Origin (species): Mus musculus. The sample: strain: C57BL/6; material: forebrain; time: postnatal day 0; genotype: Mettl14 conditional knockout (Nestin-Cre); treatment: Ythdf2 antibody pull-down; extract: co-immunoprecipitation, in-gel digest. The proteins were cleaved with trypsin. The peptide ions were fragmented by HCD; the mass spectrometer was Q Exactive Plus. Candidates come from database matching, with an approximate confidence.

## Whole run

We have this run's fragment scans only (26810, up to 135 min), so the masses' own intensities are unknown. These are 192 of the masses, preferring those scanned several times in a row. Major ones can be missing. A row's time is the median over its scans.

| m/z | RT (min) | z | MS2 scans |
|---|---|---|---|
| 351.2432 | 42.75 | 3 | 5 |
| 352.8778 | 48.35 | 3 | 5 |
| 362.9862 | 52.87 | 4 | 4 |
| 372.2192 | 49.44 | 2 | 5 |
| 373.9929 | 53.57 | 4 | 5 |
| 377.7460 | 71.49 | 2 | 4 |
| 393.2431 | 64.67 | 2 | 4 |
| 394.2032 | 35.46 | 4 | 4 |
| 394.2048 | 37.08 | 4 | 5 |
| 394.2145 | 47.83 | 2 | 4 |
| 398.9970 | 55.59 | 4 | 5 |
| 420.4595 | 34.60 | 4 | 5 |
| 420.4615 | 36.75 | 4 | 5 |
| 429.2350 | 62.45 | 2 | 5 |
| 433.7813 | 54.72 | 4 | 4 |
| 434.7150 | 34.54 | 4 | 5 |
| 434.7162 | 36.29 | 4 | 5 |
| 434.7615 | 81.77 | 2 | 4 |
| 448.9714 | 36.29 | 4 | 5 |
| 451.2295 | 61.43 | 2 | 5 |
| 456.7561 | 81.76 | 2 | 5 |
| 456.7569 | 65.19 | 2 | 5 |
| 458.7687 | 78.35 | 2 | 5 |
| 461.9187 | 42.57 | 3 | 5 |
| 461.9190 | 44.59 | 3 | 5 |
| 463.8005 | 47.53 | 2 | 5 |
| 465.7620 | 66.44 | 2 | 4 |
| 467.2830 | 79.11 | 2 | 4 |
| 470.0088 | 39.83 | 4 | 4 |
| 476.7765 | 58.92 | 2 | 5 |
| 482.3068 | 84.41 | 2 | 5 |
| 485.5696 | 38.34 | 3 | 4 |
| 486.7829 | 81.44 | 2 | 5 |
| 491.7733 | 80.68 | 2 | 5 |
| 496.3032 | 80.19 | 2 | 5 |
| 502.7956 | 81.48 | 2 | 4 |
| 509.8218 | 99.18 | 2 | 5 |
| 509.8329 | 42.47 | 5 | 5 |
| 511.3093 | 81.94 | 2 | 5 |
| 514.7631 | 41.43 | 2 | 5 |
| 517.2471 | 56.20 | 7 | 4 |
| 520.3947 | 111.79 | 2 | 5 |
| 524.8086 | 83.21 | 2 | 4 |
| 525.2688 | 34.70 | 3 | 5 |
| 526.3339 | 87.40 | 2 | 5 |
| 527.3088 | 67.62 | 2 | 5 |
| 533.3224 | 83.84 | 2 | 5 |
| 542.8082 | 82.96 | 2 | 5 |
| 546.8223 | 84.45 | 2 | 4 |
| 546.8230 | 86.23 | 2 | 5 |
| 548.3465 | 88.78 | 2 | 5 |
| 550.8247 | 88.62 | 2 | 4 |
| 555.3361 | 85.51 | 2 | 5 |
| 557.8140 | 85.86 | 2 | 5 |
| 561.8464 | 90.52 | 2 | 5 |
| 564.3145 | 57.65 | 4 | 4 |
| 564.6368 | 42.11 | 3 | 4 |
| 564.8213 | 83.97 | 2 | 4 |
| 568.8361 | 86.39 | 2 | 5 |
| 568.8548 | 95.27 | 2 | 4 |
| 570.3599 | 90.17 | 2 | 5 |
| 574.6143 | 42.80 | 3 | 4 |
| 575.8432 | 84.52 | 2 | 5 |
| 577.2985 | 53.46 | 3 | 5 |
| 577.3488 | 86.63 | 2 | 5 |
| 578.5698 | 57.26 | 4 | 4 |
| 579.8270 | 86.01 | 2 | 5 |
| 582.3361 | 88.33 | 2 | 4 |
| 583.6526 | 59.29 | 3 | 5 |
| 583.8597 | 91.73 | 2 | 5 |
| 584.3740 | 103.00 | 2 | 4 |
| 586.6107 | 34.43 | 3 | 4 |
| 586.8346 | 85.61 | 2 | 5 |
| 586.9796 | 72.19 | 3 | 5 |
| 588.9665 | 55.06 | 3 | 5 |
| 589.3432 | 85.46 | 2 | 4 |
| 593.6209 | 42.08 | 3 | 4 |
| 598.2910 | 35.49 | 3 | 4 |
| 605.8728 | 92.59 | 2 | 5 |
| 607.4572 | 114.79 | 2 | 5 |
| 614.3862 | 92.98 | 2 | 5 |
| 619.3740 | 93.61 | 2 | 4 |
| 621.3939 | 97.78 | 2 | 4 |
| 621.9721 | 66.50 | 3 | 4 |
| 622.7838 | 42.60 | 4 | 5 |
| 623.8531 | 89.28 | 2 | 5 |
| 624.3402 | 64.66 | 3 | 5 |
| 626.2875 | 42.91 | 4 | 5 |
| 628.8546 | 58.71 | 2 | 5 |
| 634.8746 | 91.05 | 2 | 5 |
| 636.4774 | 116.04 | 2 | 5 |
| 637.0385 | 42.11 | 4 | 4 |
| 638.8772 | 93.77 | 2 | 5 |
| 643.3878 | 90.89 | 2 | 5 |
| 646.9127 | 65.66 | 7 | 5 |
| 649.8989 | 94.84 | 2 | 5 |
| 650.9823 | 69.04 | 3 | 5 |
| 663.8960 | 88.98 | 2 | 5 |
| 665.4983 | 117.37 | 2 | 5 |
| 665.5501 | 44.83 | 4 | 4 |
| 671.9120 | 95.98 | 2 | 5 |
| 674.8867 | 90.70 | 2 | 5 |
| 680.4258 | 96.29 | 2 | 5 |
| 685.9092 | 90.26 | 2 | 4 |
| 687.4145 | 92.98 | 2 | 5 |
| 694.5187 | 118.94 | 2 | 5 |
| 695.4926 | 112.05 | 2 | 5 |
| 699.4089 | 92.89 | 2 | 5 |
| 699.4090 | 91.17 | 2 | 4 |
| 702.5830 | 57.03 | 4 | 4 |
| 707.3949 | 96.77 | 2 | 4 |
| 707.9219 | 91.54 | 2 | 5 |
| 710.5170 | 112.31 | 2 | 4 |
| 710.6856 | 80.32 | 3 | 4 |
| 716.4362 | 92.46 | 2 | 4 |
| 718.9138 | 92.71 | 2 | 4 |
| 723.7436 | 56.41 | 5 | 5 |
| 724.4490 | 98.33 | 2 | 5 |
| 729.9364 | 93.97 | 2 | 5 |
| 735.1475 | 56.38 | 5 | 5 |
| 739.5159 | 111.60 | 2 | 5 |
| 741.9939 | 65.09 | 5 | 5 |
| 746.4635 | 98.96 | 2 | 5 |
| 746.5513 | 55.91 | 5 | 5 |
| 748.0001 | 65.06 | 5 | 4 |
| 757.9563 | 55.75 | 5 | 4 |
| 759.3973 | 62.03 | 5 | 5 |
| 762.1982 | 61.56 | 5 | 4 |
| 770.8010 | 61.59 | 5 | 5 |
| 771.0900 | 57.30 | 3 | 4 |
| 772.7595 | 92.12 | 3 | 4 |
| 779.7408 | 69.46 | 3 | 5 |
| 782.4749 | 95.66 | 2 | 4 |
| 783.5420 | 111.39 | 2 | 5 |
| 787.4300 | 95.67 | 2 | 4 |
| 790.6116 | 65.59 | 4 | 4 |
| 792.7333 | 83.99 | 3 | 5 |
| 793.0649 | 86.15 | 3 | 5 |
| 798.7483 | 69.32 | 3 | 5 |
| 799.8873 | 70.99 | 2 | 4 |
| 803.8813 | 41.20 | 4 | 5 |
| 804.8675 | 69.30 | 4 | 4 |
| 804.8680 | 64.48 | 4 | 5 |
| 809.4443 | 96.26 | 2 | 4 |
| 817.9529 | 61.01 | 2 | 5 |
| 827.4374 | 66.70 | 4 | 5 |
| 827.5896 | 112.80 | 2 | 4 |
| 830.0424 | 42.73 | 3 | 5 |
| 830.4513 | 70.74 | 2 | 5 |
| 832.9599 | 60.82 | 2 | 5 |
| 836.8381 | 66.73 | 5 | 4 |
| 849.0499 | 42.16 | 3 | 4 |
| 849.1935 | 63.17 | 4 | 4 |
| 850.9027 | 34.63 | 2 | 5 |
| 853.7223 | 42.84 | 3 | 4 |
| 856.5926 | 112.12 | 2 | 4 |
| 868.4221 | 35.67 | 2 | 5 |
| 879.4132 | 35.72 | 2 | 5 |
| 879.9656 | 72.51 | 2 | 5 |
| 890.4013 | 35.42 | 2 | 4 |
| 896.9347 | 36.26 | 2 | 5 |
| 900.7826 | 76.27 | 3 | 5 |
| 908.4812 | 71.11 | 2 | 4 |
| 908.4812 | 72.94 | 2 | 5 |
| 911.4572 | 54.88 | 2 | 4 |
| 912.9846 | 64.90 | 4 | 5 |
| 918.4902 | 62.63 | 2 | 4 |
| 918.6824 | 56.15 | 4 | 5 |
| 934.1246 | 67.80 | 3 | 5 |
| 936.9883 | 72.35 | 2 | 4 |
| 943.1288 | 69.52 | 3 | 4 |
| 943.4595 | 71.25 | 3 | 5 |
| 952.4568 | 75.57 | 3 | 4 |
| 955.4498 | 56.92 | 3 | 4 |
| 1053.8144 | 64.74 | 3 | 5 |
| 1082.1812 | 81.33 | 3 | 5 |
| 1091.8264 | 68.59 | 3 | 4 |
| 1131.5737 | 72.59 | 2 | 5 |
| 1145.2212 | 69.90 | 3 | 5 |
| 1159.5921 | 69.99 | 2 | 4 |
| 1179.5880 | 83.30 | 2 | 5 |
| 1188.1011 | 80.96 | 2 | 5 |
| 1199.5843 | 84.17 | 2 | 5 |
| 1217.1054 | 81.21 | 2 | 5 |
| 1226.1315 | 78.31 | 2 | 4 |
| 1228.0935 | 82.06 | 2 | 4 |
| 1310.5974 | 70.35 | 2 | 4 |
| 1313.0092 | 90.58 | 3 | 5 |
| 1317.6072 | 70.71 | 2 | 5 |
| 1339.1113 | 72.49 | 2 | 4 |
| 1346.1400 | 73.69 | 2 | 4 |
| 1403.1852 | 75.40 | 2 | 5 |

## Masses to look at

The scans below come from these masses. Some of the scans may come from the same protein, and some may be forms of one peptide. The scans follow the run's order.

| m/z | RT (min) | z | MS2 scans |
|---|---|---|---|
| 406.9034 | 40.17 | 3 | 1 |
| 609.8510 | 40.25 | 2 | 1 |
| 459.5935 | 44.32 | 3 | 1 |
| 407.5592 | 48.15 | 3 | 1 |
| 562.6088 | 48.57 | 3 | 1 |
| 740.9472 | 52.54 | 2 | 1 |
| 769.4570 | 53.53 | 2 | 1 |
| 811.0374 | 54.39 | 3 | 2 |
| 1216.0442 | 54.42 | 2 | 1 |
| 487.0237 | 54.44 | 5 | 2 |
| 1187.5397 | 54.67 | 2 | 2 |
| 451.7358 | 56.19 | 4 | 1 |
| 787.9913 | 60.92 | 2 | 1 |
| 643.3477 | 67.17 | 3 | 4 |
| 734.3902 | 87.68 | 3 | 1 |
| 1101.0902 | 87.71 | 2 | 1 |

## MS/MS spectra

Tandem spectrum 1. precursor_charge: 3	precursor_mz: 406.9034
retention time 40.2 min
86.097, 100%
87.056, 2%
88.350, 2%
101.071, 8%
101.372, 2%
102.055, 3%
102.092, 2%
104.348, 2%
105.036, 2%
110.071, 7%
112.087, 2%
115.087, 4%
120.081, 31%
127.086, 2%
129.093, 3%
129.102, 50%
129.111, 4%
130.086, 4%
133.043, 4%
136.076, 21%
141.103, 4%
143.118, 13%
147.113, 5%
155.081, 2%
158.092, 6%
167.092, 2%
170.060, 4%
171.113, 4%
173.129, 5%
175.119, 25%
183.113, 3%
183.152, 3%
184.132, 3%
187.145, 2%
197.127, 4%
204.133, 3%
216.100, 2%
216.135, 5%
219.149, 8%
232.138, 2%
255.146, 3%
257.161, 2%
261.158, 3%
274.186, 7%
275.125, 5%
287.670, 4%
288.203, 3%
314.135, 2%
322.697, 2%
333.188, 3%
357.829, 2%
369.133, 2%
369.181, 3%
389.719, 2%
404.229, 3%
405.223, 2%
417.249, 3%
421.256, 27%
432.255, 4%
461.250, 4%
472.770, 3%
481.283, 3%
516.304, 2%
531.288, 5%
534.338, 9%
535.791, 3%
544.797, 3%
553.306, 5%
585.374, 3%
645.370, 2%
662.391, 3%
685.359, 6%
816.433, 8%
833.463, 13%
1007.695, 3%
Assigned peaks: 175.119 [y1 +R]; 274.186 [y2 +V]; 421.256 [y3 +F]; 534.338 [y4 +I]; 662.391 [y5 +Q]; 833.463 [y7 +GN]; 481.283 [y8++ +K]; 553.306 [y10++ +GS]; 171.113 [b2 +LG]; 685.359 [b7]; 158.092 [y1-NH3]; 257.161 [y2-NH3]; 404.229 [y3-NH3]; 645.370 [y5-NH3]; 816.433 [y7-NH3]; 472.770 [y8-NH3++]; 544.797 [y10-NH3++]; 143.118 [a2]; 216.135 [int SK]; 261.158 [int IF]; 86.097 [Imm-L/I]; 87.056 [Imm-N]; 101.071 [Imm-Q]; 112.087 [Imm-R-NH3]; 120.081 [Imm-F]
Putative peptide: LGSKGNQIFVR (near certain)
From: Myelin expression factor 2 (Myef2, Q8C854)

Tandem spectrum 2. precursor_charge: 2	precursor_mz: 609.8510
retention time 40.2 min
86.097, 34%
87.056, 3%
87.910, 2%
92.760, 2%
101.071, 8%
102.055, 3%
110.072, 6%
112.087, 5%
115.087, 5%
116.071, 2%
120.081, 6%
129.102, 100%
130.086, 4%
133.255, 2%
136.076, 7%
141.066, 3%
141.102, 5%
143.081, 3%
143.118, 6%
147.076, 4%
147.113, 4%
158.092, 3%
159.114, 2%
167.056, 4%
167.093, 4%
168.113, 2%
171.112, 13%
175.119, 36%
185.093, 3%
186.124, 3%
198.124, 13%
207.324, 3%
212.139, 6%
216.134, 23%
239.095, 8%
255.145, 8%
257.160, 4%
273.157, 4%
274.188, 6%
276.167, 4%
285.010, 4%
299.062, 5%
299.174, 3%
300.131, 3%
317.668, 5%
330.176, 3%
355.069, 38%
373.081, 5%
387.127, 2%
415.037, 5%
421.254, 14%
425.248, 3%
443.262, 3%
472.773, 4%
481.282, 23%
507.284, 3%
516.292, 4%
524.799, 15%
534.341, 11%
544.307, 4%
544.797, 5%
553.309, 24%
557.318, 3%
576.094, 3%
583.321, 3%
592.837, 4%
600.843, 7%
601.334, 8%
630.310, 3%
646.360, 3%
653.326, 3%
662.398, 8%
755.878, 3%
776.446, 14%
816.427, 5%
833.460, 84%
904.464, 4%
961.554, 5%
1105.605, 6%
The same neutral mass as scan 1, in a different charge state and at about the same time. The peaks in common include that scan's y1, y2, y3, y4, y5, y7, y8++ and y10++.
Assigned peaks: 175.119 [y1 +R]; 274.188 [y2 +V]; 421.254 [y3 +F]; 534.341 [y4 +I]; 662.398 [y5 +Q]; 776.446 [y6 +N]; 833.460 [y7 +G]; 961.554 [y8 +K]; 481.282 [y8++]; 524.799 [y9++ +S]; 1105.605 [y10 +G]; 553.309 [y10++]; 171.112 [b2 +LG]; 443.262 [b5 +SKG]; 158.092 [y1-NH3]; 257.160 [y2-NH3]; 816.427 [y7-NH3]; 472.773 [y8-NH3++]; 516.292 [y9-NH3++]; 544.307 [y10-H2O++]; 544.797 [y10-NH3++]; 425.248 [b5-H2O]; 143.118 [a2]; 600.843 [p-H2O++]; 601.334 [p-NH3++]; 186.124 [int KG]; 198.124 [int SK-H2O]; 216.134 [int SK]; 255.145 [int GSK-H2O]; 273.157 [int GSK]; 300.131 [int GNQ]; 330.176 [int GSKG]; 86.097 [Imm-L/I]; 87.056 [Imm-N]; 101.071 [Imm-Q]; 112.087 [Imm-R-NH3]; 120.081 [Imm-F]
Putative peptide: LGSKGNQIFVR (near certain)
From: Myelin expression factor 2 (Myef2, Q8C854)

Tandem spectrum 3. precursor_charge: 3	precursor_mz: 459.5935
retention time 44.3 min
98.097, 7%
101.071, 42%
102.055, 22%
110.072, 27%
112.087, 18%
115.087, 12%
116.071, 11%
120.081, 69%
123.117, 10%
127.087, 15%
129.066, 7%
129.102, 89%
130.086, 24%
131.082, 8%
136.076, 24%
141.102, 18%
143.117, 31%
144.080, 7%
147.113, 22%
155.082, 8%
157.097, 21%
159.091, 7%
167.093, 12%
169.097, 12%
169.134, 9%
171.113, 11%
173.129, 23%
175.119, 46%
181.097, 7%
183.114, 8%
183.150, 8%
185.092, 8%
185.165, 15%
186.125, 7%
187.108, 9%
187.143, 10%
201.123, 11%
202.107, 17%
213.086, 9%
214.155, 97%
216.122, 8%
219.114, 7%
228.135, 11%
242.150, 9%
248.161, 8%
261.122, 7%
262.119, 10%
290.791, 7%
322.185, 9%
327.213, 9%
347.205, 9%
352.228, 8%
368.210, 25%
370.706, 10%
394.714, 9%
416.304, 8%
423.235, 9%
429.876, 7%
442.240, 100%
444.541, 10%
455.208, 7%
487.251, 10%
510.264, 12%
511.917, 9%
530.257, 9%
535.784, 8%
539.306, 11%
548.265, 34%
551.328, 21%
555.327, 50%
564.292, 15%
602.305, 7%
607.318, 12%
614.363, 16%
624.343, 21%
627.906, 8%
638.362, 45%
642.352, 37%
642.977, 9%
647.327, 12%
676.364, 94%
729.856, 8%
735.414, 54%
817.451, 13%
Assigned peaks: 147.113 [y1 +K]; 551.328 [y4 +TFR]; 638.362 [y5 +S]; 735.414 [y6 +P]; 368.210 [y6++]; 327.213 [b2 +(+57.02)-RI]; 442.240 [b3 +D]; 555.327 [b4 +I]; 642.352 [b5 +S]; 129.102 [y1-H2O]; 130.086 [y1-NH3]; 624.343 [b5-H2O]; 607.318 [b10-NH3++]; 614.363 [a5]; 112.087 [Imm-R-NH3]; 120.081 [Imm-F]
Putative peptide: (+57.02)-RIDISPSTFRK (toss-up); alternatively RID(+57.02)ISPSTFRK (long shot)
The peaks do not settle the modification site.
From: Thyroid hormone receptor-associated protein 3 (Thrap3, Q569Z6), if the peptide is right

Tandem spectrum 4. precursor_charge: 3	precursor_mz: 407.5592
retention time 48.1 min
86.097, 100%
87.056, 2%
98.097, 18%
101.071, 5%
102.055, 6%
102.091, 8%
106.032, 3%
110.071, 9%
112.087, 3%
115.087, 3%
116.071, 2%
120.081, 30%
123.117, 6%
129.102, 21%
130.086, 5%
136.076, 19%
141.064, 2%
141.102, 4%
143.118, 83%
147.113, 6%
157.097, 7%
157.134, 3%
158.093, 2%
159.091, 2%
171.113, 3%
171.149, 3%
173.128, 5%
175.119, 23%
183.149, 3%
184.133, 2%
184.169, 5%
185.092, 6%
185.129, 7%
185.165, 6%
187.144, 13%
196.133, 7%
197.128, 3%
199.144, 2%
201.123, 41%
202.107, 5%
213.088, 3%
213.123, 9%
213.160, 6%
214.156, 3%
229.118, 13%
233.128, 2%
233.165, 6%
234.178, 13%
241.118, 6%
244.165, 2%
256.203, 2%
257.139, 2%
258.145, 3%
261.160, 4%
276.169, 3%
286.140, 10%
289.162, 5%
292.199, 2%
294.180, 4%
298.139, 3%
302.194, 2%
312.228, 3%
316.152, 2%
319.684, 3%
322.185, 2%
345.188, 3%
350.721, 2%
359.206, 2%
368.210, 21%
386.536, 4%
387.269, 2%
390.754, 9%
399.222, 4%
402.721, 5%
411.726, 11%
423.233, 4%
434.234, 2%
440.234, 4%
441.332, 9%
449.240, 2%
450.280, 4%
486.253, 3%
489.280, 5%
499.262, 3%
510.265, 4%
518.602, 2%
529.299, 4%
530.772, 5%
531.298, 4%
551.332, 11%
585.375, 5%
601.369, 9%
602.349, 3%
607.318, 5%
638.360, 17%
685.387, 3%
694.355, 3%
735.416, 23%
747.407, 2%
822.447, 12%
Assigned peaks: 147.113 [y1 +K]; 450.280 [y3 +FR]; 551.332 [y4 +T]; 276.169 [y4++]; 638.360 [y5 +S]; 319.684 [y5++]; 735.416 [y6 +P]; 368.210 [y6++]; 822.447 [y7 +S]; 411.726 [y7++]; 171.113 [b1 +(+57.02)-I]; 286.140 [b2 +D]; 399.222 [b3 +I]; 486.253 [b4 +S]; 129.102 [y1-H2O]; 130.086 [y1-NH3]; 359.206 [y6-H2O++]; 402.721 [y7-H2O++]; 143.118 [a1]; 258.145 [a2]; 157.097 [int SP-CO]; 173.128 [int IS-CO]; 185.092 [int SP]; 201.123 [int IS]; 229.118 [int DI]; 298.139 [int DIS-H2O]; 316.152 [int DIS]; 86.097 [Imm-L/I]; 112.087 [Imm-R-NH3]; 120.081 [Imm-F]
Putative peptide: (+57.02)-IDISPSTFRK (likely); alternatively ID(+57.02)ISPSTFRK (long shot)
The peaks do not settle the modification site.
From: Thyroid hormone receptor-associated protein 3 (Thrap3, Q569Z6)

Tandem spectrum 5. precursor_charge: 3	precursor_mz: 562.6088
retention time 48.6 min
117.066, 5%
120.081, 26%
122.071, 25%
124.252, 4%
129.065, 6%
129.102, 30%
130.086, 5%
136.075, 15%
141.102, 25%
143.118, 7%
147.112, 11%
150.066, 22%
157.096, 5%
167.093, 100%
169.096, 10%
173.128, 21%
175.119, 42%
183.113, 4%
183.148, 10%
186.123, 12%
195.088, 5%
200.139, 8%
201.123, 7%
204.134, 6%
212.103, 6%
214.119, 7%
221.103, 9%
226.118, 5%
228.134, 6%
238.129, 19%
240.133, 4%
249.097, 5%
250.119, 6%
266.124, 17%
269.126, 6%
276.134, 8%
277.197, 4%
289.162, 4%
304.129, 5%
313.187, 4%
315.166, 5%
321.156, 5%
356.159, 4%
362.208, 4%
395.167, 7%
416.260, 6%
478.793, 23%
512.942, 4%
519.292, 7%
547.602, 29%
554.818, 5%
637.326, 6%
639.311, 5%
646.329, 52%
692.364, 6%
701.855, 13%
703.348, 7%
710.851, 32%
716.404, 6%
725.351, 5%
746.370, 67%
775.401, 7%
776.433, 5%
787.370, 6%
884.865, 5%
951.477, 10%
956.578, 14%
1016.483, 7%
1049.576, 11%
Assigned peaks: nothing assigned
Putative peptide: not identified

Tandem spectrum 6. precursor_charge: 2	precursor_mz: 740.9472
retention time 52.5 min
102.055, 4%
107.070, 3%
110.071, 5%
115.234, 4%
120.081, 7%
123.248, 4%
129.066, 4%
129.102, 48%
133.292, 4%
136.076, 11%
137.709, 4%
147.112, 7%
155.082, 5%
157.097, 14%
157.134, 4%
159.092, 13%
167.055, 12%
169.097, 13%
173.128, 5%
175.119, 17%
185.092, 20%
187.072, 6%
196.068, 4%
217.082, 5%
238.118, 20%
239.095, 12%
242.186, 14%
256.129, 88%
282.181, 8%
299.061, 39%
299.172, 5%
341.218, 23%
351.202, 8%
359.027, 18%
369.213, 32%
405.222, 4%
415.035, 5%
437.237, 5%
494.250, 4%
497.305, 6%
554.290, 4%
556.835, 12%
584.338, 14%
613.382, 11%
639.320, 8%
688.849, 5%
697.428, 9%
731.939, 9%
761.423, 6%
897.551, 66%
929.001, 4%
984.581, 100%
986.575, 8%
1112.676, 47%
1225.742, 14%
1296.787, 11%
Assigned peaks: 175.119 [y1 +R]; 897.551 [y8]; 984.581 [y9 +S]; 1112.676 [y10 +K]; 556.835 [y10++]; 613.382 [y11++ +L]; 1296.787 [y12 +A]; 697.428 [y13++ +P]; 185.092 [b2 +SP]; 256.129 [b3 +A]; 369.213 [b4 +L]; 497.305 [b5 +K]; 584.338 [b6 +S]; 238.118 [b3-H2O]; 351.202 [b4-H2O]; 157.097 [a2]; 341.218 [a4]; 731.939 [p-H2O++]; 169.097 [int PA]; 242.186 [int LK]; 282.181 [int PAL]
Putative peptide: SPALKSPLQSVVVR (near certain)
From: Thyroid hormone receptor-associated protein 3 (Thrap3, Q569Z6)

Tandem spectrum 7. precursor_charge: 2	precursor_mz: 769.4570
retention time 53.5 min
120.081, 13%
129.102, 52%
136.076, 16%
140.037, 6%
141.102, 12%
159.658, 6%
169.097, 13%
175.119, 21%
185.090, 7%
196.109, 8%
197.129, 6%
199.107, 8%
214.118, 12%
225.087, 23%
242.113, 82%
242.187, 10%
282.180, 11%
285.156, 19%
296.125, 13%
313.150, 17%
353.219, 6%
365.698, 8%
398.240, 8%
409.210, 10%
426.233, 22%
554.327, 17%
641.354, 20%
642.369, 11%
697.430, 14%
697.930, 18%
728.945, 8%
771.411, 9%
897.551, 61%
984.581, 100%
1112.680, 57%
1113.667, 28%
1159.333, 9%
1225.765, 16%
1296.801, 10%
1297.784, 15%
Against scan 6, this peptide measures about 57.02 Da heavier. Shared peaks include that scan's y1, y8, y9, y10, y12 and y13++. Moved by the same mass: scan 6's b2 to 242.113, b3 to 313.150, b4 to 426.233, b5 to 554.327, b6 to 641.354.
Assigned peaks: 175.119 [y1 +R]; 897.551 [y8]; 984.581 [y9 +S]; 1112.680 [y10 +K]; 1225.765 [y11 +L]; 1296.801 [y12 +A]; 697.430 [y13++ +P]; 242.113 [b2 +(+57.02)-SP]; 313.150 [b3 +A]; 426.233 [b4 +L]; 554.327 [b5 +K]; 641.354 [b6 +S]; 214.118 [a2]; 285.156 [a3]; 398.240 [a4]; 141.102 [int PA-CO]; 169.097 [int PA]; 185.090 [int SP]; 242.187 [int LK]; 282.180 [int PAL]; 697.930 [y13++ isotope]
Putative peptide: (+57.02)-SPALKSPLQSVVVR (likely)
From: Thyroid hormone receptor-associated protein 3 (Thrap3, Q569Z6), if the peptide is right

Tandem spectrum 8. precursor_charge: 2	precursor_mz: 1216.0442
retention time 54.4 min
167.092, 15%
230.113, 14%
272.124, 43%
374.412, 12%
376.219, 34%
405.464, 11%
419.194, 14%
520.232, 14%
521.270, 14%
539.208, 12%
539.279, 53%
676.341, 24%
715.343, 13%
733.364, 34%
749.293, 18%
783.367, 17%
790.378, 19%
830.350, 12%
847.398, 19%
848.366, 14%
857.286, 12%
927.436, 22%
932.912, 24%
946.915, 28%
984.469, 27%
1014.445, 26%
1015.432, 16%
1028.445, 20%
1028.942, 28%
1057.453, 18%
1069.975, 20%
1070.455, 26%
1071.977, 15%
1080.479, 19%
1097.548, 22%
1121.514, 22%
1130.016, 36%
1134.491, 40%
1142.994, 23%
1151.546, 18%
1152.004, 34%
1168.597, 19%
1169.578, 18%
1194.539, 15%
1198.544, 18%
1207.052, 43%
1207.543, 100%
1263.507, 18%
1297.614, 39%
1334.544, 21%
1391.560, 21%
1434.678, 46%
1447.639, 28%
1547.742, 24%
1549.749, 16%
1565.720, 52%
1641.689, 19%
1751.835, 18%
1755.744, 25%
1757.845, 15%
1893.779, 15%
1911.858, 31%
Assigned peaks: 376.219 [y3 +TQK]; 539.279 [y4 +Y]; 676.341 [y5 +H]; 790.378 [y6 +N]; 984.469 [y7 +H(+57.02)]; 1097.548 [y8 +L]; 1168.597 [y9 +A]; 1297.614 [y10 +E]; 1434.678 [y11 +H]; 1565.720 [y12 +M]; 783.367 [y12++]; 1751.835 [y14 +SV]; 1911.858 [y15 +C(+57.02)]; 1080.479 [y17++ +FT]; 1130.016 [y18++ +V]; 272.124 [b3 +GDV]; 419.194 [b4 +F]; 520.232 [b5 +T]; 1134.491 [b10]; 1263.507 [b11 +E]; 1334.544 [b12 +A]; 1447.639 [b13 +L]; 1641.689 [b14 +H(+57.02)]; 1755.744 [b15 +N]; 946.915 [b16++ +H]; 1028.445 [b17++ +Y]; 1142.994 [b19++ +TQ]; 521.270 [y4-H2O]; 1151.546 [y9-NH3]; 1547.742 [y12-H2O]; 1071.977 [y17-NH3++]; 1121.514 [y18-NH3++]; 749.293 [b7-H2O]; 848.366 [b8-H2O]; 1069.975 [b18-H2O++]; 1070.455 [b18-NH3++]; 1207.052 [p-H2O++]; 1207.543 [p-NH3++]; 230.113 [int TQ]; 1028.942 [b17++ isotope]
Putative peptide: GDVFTC(+57.02)SVMHEALH(+57.02)NHYTQK (toss-up); alternatively GDVFTC(+57.02)SVMHEALHNH(+57.02)YTQK (long shot)
The peaks do not settle the modification site.

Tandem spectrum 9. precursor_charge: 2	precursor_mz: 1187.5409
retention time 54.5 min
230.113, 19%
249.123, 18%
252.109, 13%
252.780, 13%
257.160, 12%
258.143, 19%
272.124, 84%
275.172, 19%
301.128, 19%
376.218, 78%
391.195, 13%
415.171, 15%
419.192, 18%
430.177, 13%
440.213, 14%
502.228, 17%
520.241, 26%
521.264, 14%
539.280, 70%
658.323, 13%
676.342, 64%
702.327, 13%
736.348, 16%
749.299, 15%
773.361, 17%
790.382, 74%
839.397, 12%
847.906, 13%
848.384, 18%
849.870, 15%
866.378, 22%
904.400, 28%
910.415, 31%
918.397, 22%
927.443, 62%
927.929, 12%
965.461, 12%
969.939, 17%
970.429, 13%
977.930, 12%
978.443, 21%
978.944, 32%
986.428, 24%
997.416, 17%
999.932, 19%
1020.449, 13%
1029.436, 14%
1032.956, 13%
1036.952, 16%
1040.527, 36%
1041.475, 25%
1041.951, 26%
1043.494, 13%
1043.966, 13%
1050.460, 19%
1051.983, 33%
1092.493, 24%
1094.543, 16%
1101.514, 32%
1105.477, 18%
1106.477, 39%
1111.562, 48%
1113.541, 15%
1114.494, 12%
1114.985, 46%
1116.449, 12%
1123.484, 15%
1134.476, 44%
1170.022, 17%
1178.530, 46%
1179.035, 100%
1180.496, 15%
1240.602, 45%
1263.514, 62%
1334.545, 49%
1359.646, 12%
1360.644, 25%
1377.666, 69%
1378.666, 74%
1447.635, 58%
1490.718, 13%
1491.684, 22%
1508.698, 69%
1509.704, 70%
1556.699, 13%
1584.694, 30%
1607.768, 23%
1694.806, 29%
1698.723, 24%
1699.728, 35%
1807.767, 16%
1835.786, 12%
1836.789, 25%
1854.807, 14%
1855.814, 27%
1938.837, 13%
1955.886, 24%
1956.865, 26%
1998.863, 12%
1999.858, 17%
Assigned peaks: 275.172 [y2 +QK]; 376.218 [y3 +T]; 539.280 [y4 +Y]; 676.342 [y5 +H]; 790.382 [y6 +N]; 927.443 [y7 +H]; 1040.527 [y8 +L]; 1111.562 [y9 +A]; 1240.602 [y10 +E]; 1377.666 [y11 +H]; 1508.698 [y12 +M]; 1607.768 [y13 +V]; 1694.806 [y14 +S]; 847.906 [y14++]; 927.929 [y15++ +C(+57.02)]; 1955.886 [y16 +T]; 978.443 [y16++]; 1051.983 [y17++ +F]; 1101.514 [y18++ +V]; 272.124 [b3 +GDV]; 419.192 [b4 +F]; 520.241 [b5 +T]; 866.378 [b8 +C(+57.02)SV]; 997.416 [b9 +M]; 1134.476 [b10 +H]; 1263.514 [b11 +E]; 1334.545 [b12 +A]; 1447.635 [b13 +L]; 1584.694 [b14 +H]; 1698.723 [b15 +N]; 849.870 [b15++]; 1835.786 [b16 +H]; 918.397 [b16++]; 1998.863 [b17 +Y]; 999.932 [b17++]; 1050.460 [b18++ +T]; 1114.494 [b19++ +Q]; 257.160 [y2-H2O]; 258.143 [y2-NH3]; 521.264 [y4-H2O]; 658.323 [y5-H2O]; 773.361 [y6-NH3]; 910.415 [y7-NH3]; 1094.543 [y9-NH3]; 1359.646 [y11-H2O]; 1360.644 [y11-NH3]; 1491.684 [y12-NH3]; 839.397 [y14-NH3++]; 1938.837 [y16-NH3]; 969.939 [y16-NH3++]; 1092.493 [y18-H2O++]; 502.228 [b5-H2O]; 749.299 [b7-H2O]; 1116.449 [b10-H2O]; 1041.951 [b18-NH3++]; 1105.477 [b19-H2O++]; 391.195 [a4]; 1106.477 [a10]; 1556.699 [a14]; 1178.530 [p-H2O++]; 1179.035 [p-NH3++]; 230.113 [int TQ]; 249.123 [int FT]; 252.109 [int HN]; 301.128 [int HY]; 415.171 [int NHY]; 978.944 [y16++ isotope]; 1378.666 [y11 isotope]; 1509.704 [y12 isotope]; 1699.728 [b15 isotope]; 1836.789 [b16 isotope]; 1999.858 [b17 isotope]
Putative peptide: GDVFTC(+57.02)SVMHEALHNHYTQK (near certain)

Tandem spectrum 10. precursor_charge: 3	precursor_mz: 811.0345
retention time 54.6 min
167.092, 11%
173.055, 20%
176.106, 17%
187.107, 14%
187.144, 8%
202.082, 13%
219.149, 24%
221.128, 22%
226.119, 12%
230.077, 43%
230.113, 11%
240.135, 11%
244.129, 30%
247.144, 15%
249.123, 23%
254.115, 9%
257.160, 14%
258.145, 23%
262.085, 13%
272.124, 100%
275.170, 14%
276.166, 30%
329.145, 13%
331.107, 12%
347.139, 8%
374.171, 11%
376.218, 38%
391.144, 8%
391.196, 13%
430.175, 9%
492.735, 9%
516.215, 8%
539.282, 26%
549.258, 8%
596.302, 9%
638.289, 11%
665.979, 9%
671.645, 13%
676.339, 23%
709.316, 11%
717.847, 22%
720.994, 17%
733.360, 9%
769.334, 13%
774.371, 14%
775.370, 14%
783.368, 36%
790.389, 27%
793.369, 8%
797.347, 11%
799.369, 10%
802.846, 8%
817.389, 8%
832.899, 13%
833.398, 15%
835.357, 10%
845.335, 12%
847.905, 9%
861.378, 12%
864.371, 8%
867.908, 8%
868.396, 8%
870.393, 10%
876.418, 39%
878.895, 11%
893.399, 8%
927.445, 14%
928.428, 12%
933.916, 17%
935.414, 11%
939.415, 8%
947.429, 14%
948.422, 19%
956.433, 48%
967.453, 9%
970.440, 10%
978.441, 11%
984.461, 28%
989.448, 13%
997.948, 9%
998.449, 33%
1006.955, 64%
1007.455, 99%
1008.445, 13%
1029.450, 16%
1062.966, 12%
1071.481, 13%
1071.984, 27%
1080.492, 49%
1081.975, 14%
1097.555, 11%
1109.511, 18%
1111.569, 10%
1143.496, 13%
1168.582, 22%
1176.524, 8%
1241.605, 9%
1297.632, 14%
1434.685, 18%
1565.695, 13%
Compared with scan 9, this peptide measures about 57.01 Da heavier. Shared peaks include scan 9's b3, y2, y3, y4, y5 and y6. Moved by the same mass: that scan's y7 to 984.461, y8 to 1097.555, y9 to 1168.582, y10 to 1297.632, y11 to 1434.685.
Assigned peaks: 275.170 [y2 +QK]; 376.218 [y3 +T]; 539.282 [y4 +Y]; 676.339 [y5 +H]; 790.389 [y6 +N]; 984.461 [y7 +H(+57.02)]; 492.735 [y7++]; 1097.555 [y8 +L]; 1168.582 [y9 +A]; 1297.632 [y10 +E]; 1434.685 [y11 +H]; 717.847 [y11++]; 783.368 [y12++ +M]; 832.899 [y13++ +V]; 876.418 [y14++ +S]; 956.433 [y15++ +C(+57.02)]; 1006.955 [y16++ +T]; 1080.492 [y17++ +F]; 173.055 [b2 +GD]; 272.124 [b3 +V]; 257.160 [y2-H2O]; 258.145 [y2-NH3]; 774.371 [y12-H2O++]; 867.908 [y14-NH3++]; 947.429 [y15-H2O++]; 997.948 [y16-H2O++]; 998.449 [y16-NH3++]; 1071.481 [y17-H2O++]; 1071.984 [y17-NH3++]; 254.115 [b3-H2O]; 244.129 [a3]; 187.107 [int SV]; 219.149 [int VF-CO]; 221.128 [int FT-CO]; 230.113 [int TQ]; 247.144 [int VF]; 249.123 [int FT]; 262.085 [int TC(+57.02)]; 347.139 [int C(+57.02)SV]; 833.398 [y13++ isotope]; 1007.455 [y16++ isotope]
Putative peptide: GDVFTC(+57.02)SVMHEALH(+57.02)NHYTQK (very likely)

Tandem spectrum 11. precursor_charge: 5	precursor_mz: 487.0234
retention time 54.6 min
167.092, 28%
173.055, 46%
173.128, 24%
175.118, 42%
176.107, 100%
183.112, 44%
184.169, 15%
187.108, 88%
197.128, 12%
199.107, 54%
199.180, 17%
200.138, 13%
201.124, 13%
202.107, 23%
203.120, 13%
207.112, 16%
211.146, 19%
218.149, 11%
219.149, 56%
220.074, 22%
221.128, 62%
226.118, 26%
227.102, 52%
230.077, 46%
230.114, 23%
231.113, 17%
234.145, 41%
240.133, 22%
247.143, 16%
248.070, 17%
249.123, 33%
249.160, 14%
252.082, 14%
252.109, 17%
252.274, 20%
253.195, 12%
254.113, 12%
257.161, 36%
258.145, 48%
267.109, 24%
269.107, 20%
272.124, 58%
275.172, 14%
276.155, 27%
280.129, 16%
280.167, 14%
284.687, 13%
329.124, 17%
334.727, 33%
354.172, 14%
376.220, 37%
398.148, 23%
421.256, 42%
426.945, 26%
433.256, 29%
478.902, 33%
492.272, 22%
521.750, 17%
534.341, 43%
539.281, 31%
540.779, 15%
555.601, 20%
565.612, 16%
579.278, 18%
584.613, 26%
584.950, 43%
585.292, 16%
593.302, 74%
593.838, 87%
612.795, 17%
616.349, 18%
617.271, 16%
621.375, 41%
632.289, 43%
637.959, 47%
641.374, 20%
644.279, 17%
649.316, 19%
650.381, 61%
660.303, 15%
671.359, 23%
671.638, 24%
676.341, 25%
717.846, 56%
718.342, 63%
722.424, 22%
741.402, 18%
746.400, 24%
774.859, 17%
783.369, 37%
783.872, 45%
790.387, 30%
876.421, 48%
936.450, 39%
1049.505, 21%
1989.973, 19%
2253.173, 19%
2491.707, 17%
Assigned peaks: 275.172 [y2 +QK]; 376.220 [y3 +T]; 539.281 [y4 +Y]; 676.341 [y5 +H]; 226.118 [y5+++]; 790.387 [y6 +N]; 649.316 [y10++]; 717.846 [y11++ +H]; 478.902 [y11+++]; 783.369 [y12++ +M]; 555.601 [y13+++ +V]; 876.421 [y14++ +S]; 584.613 [y14+++]; 637.959 [y15+++ +C(+57.02)]; 671.638 [y16+++ +T]; 173.055 [b2 +GD]; 272.124 [b3 +V]; 257.161 [y2-H2O]; 258.145 [y2-NH3]; 774.859 [y12-NH3++]; 254.113 [b3-H2O]; 398.148 [int MHE]; 584.950 [y14+++ isotope]; 718.342 [y11++ isotope]; 783.872 [y12++ isotope]
Putative peptide: GDVFTC(+57.02)SVMHEALH(+57.02)NHYTQK (toss-up); alternatively GDVFTC(+57.02)SVMHE(+57.02)ALHNHYTQK (long shot)
The peaks do not settle the modification site.

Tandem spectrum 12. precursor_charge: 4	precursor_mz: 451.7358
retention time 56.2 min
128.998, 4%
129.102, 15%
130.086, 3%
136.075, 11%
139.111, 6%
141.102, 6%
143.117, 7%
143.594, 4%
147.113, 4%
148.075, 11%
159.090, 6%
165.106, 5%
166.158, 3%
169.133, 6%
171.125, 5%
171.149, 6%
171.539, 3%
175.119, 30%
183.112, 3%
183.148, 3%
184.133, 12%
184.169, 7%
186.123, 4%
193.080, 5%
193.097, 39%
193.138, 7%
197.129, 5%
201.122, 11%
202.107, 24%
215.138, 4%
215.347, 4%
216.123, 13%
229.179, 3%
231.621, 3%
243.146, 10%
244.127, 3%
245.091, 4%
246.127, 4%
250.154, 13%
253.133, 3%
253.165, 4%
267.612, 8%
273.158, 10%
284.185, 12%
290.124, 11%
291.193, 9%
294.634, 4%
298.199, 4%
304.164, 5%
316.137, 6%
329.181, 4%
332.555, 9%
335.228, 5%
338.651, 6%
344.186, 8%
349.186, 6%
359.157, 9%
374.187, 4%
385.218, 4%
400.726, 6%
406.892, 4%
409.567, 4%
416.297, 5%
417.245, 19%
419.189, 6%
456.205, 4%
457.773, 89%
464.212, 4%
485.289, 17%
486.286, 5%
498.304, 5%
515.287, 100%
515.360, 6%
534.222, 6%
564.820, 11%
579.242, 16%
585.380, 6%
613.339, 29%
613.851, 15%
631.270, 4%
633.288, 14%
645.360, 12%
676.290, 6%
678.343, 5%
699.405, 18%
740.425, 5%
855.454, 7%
Assigned peaks: 175.119 [y1 +R]; 304.164 [y2 +E]; 417.245 [y3 +I]; 645.360 [y5 +LD]; 457.773 [y7++ +LR]; 515.287 [y8++ +D]; 564.820 [y9++ +V]; 349.186 [b2 +(+57.02)-YK]; 464.212 [b3 +D]; 579.242 [b4 +D]; 290.124 [b4++]; 676.290 [b5 +P]; 338.651 [b5++]; 193.097 [a1]; 169.133 [int PV-CO]; 197.129 [int PV]; 244.127 [int KD]; 359.157 [int KDD]; 385.218 [int DLR]; 456.205 [int KDDP]; 498.304 [int DLRL]; 136.075 [Imm-Y]
Putative peptide: (+57.02)-YKDDPVDLRLDIER (toss-up); alternatively YK(+57.02)DDPVDLRLDIER (long shot)
The peaks do not settle the modification site.
From: Thyroid hormone receptor-associated protein 3 (Thrap3, Q569Z6), if the peptide is right

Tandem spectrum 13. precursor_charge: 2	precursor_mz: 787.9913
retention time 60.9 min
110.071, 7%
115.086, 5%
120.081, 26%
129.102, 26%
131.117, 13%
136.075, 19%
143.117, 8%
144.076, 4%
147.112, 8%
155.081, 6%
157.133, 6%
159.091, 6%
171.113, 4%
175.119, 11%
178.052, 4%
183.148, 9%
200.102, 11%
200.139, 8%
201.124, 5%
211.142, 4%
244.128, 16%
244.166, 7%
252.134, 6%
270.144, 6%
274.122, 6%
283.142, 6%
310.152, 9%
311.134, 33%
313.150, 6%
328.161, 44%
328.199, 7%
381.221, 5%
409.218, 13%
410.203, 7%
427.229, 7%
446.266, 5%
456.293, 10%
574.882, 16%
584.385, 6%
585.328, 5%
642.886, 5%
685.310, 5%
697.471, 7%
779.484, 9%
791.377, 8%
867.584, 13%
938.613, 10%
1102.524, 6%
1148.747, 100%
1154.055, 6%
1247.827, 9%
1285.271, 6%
Assigned peaks: 175.119 [y1 +R]; 456.293 [y4 +PLA]; 584.385 [y5 +K]; 697.471 [y6 +I]; 867.584 [y8 +AV]; 938.613 [y9 +A]; 1148.747 [y11 +PL]; 574.882 [y11++]; 1247.827 [y12 +V]; 200.102 [b2 +QA]; 328.161 [b3 +Q]; 427.229 [b4 +V]; 310.152 [b3-H2O]; 311.134 [b3-NH3]; 409.218 [b4-H2O]; 410.203 [b4-NH3]; 779.484 [p-NH3++]; 143.117 [int AV-CO]; 171.113 [int AV]; 183.148 [int PL-CO]; 211.142 [int PL]
Putative peptide: QAQVPLAAVIKPLAR (near certain)
From: SEC24 homolog C, COPII coat complex component (Sec24c, G3X972)

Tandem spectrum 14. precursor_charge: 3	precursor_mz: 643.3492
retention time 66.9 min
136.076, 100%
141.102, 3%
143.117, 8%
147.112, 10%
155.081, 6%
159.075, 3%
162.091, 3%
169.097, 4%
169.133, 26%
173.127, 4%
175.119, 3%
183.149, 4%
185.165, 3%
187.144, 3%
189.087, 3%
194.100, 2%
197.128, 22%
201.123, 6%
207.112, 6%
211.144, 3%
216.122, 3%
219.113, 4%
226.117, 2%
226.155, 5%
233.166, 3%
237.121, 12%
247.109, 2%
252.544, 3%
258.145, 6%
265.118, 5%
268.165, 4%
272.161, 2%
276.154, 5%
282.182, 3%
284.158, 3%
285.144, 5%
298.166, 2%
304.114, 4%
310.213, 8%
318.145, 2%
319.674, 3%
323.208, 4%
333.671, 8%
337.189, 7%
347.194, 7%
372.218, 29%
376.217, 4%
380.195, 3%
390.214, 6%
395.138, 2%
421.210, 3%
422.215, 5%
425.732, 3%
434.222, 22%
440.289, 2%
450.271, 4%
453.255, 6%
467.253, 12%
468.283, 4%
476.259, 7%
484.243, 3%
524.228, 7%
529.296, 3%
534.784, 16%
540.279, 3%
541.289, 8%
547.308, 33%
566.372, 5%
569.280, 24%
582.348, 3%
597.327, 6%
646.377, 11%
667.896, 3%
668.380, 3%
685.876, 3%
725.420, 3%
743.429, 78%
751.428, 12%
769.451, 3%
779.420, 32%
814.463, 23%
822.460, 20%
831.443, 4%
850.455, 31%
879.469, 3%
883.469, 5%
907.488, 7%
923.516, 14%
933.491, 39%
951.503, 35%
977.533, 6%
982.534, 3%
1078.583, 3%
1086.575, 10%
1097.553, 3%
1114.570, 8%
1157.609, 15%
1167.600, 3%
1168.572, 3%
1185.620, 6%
Assigned peaks: nothing assigned
Putative peptide: no peptide assigned

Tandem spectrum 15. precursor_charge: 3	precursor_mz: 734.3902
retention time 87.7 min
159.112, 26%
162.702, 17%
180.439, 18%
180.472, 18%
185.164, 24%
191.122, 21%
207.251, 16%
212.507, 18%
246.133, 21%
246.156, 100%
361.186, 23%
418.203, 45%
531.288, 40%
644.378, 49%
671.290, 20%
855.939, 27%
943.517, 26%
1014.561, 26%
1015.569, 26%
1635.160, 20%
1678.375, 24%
Assigned peaks: 246.156 [y2 +AR]; 361.186 [y3 +D]; 418.203 [y4 +G]; 531.288 [y5 +L]; 644.378 [y6 +L]; 943.517 [y9 +DAL]; 1014.561 [y10 +A]; 185.164 [a2]; 1015.569 [y10 isotope]
Putative peptide: VLSTSTDLEAAVADALLLGDAR (very likely)
From: Isoform 2 of CLIP-associating protein 1 (Clasp1, Q80TV8-2) (or a close relative)

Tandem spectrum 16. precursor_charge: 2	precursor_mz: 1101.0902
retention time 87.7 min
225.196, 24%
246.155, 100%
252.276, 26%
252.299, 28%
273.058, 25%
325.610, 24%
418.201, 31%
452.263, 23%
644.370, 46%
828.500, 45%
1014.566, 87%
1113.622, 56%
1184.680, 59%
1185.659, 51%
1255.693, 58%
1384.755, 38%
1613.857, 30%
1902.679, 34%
The same neutral mass as scan 15, at another charge and at about the same time. The peaks in common include that scan's y2, y4, y6 and y10.
Assigned peaks: 246.155 [y2 +AR]; 418.201 [y4 +GD]; 644.370 [y6 +LL]; 828.500 [y8 +AL]; 1014.566 [y10 +AD]; 1113.622 [y11 +V]; 1184.680 [y12 +A]; 1255.693 [y13 +A]; 1384.755 [y14 +E]
Putative peptide: VLSTSTDLEAAVADALLLGDAR (very likely)
From: Isoform 2 of CLIP-associating protein 1 (Clasp1, Q80TV8-2) (or a close relative)

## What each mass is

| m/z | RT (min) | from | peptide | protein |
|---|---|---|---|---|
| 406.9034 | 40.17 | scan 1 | LGSKGNQIFVR | Myef2 |
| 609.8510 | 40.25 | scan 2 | LGSKGNQIFVR | Myef2 |
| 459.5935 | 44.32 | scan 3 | (+57.02)-RIDISPSTFRK (uncertain) | Thrap3, if the peptide is right |
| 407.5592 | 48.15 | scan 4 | (+57.02)-IDISPSTFRK (site uncertain) | Thrap3 |
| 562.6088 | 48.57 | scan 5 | unlabelled | - |
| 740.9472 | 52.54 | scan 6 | SPALKSPLQSVVVR | Thrap3 |
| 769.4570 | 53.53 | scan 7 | (+57.02)-SPALKSPLQSVVVR (uncertain) | Thrap3, if the peptide is right |
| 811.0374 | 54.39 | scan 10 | GDVFTC(+57.02)SVMHEALH(+57.02)NHYTQK | - |
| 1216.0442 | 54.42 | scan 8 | GDVFTC(+57.02)SVMHEALH(+57.02)NHYTQK (site uncertain) | - |
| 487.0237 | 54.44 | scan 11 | GDVFTC(+57.02)SVMHEALH(+57.02)NHYTQK (only a guess) | - |
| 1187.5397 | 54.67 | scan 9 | GDVFTC(+57.02)SVMHEALHNHYTQK | - |
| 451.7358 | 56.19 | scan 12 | (+57.02)-YKDDPVDLRLDIER (uncertain) | Thrap3, if the peptide is right |
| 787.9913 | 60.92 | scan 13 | QAQVPLAAVIKPLAR | Sec24c |
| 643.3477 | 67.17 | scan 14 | unlabelled | - |
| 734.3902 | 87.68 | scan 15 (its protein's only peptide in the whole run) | VLSTSTDLEAAVADALLLGDAR | Clasp1 (or a close relative) (rests on one peptide) |
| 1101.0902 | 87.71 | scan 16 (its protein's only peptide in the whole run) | VLSTSTDLEAAVADALLLGDAR | Clasp1 (or a close relative) (rests on one peptide) |

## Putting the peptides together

- Scans 4 and 6: 2 peptides of Thyroid hormone receptor-associated protein 3 (Thrap3, Q569Z6). These scans cover residues 248-261 and 676-685 of its 951 residues. Scans 3, 7 and 12 may belong here too.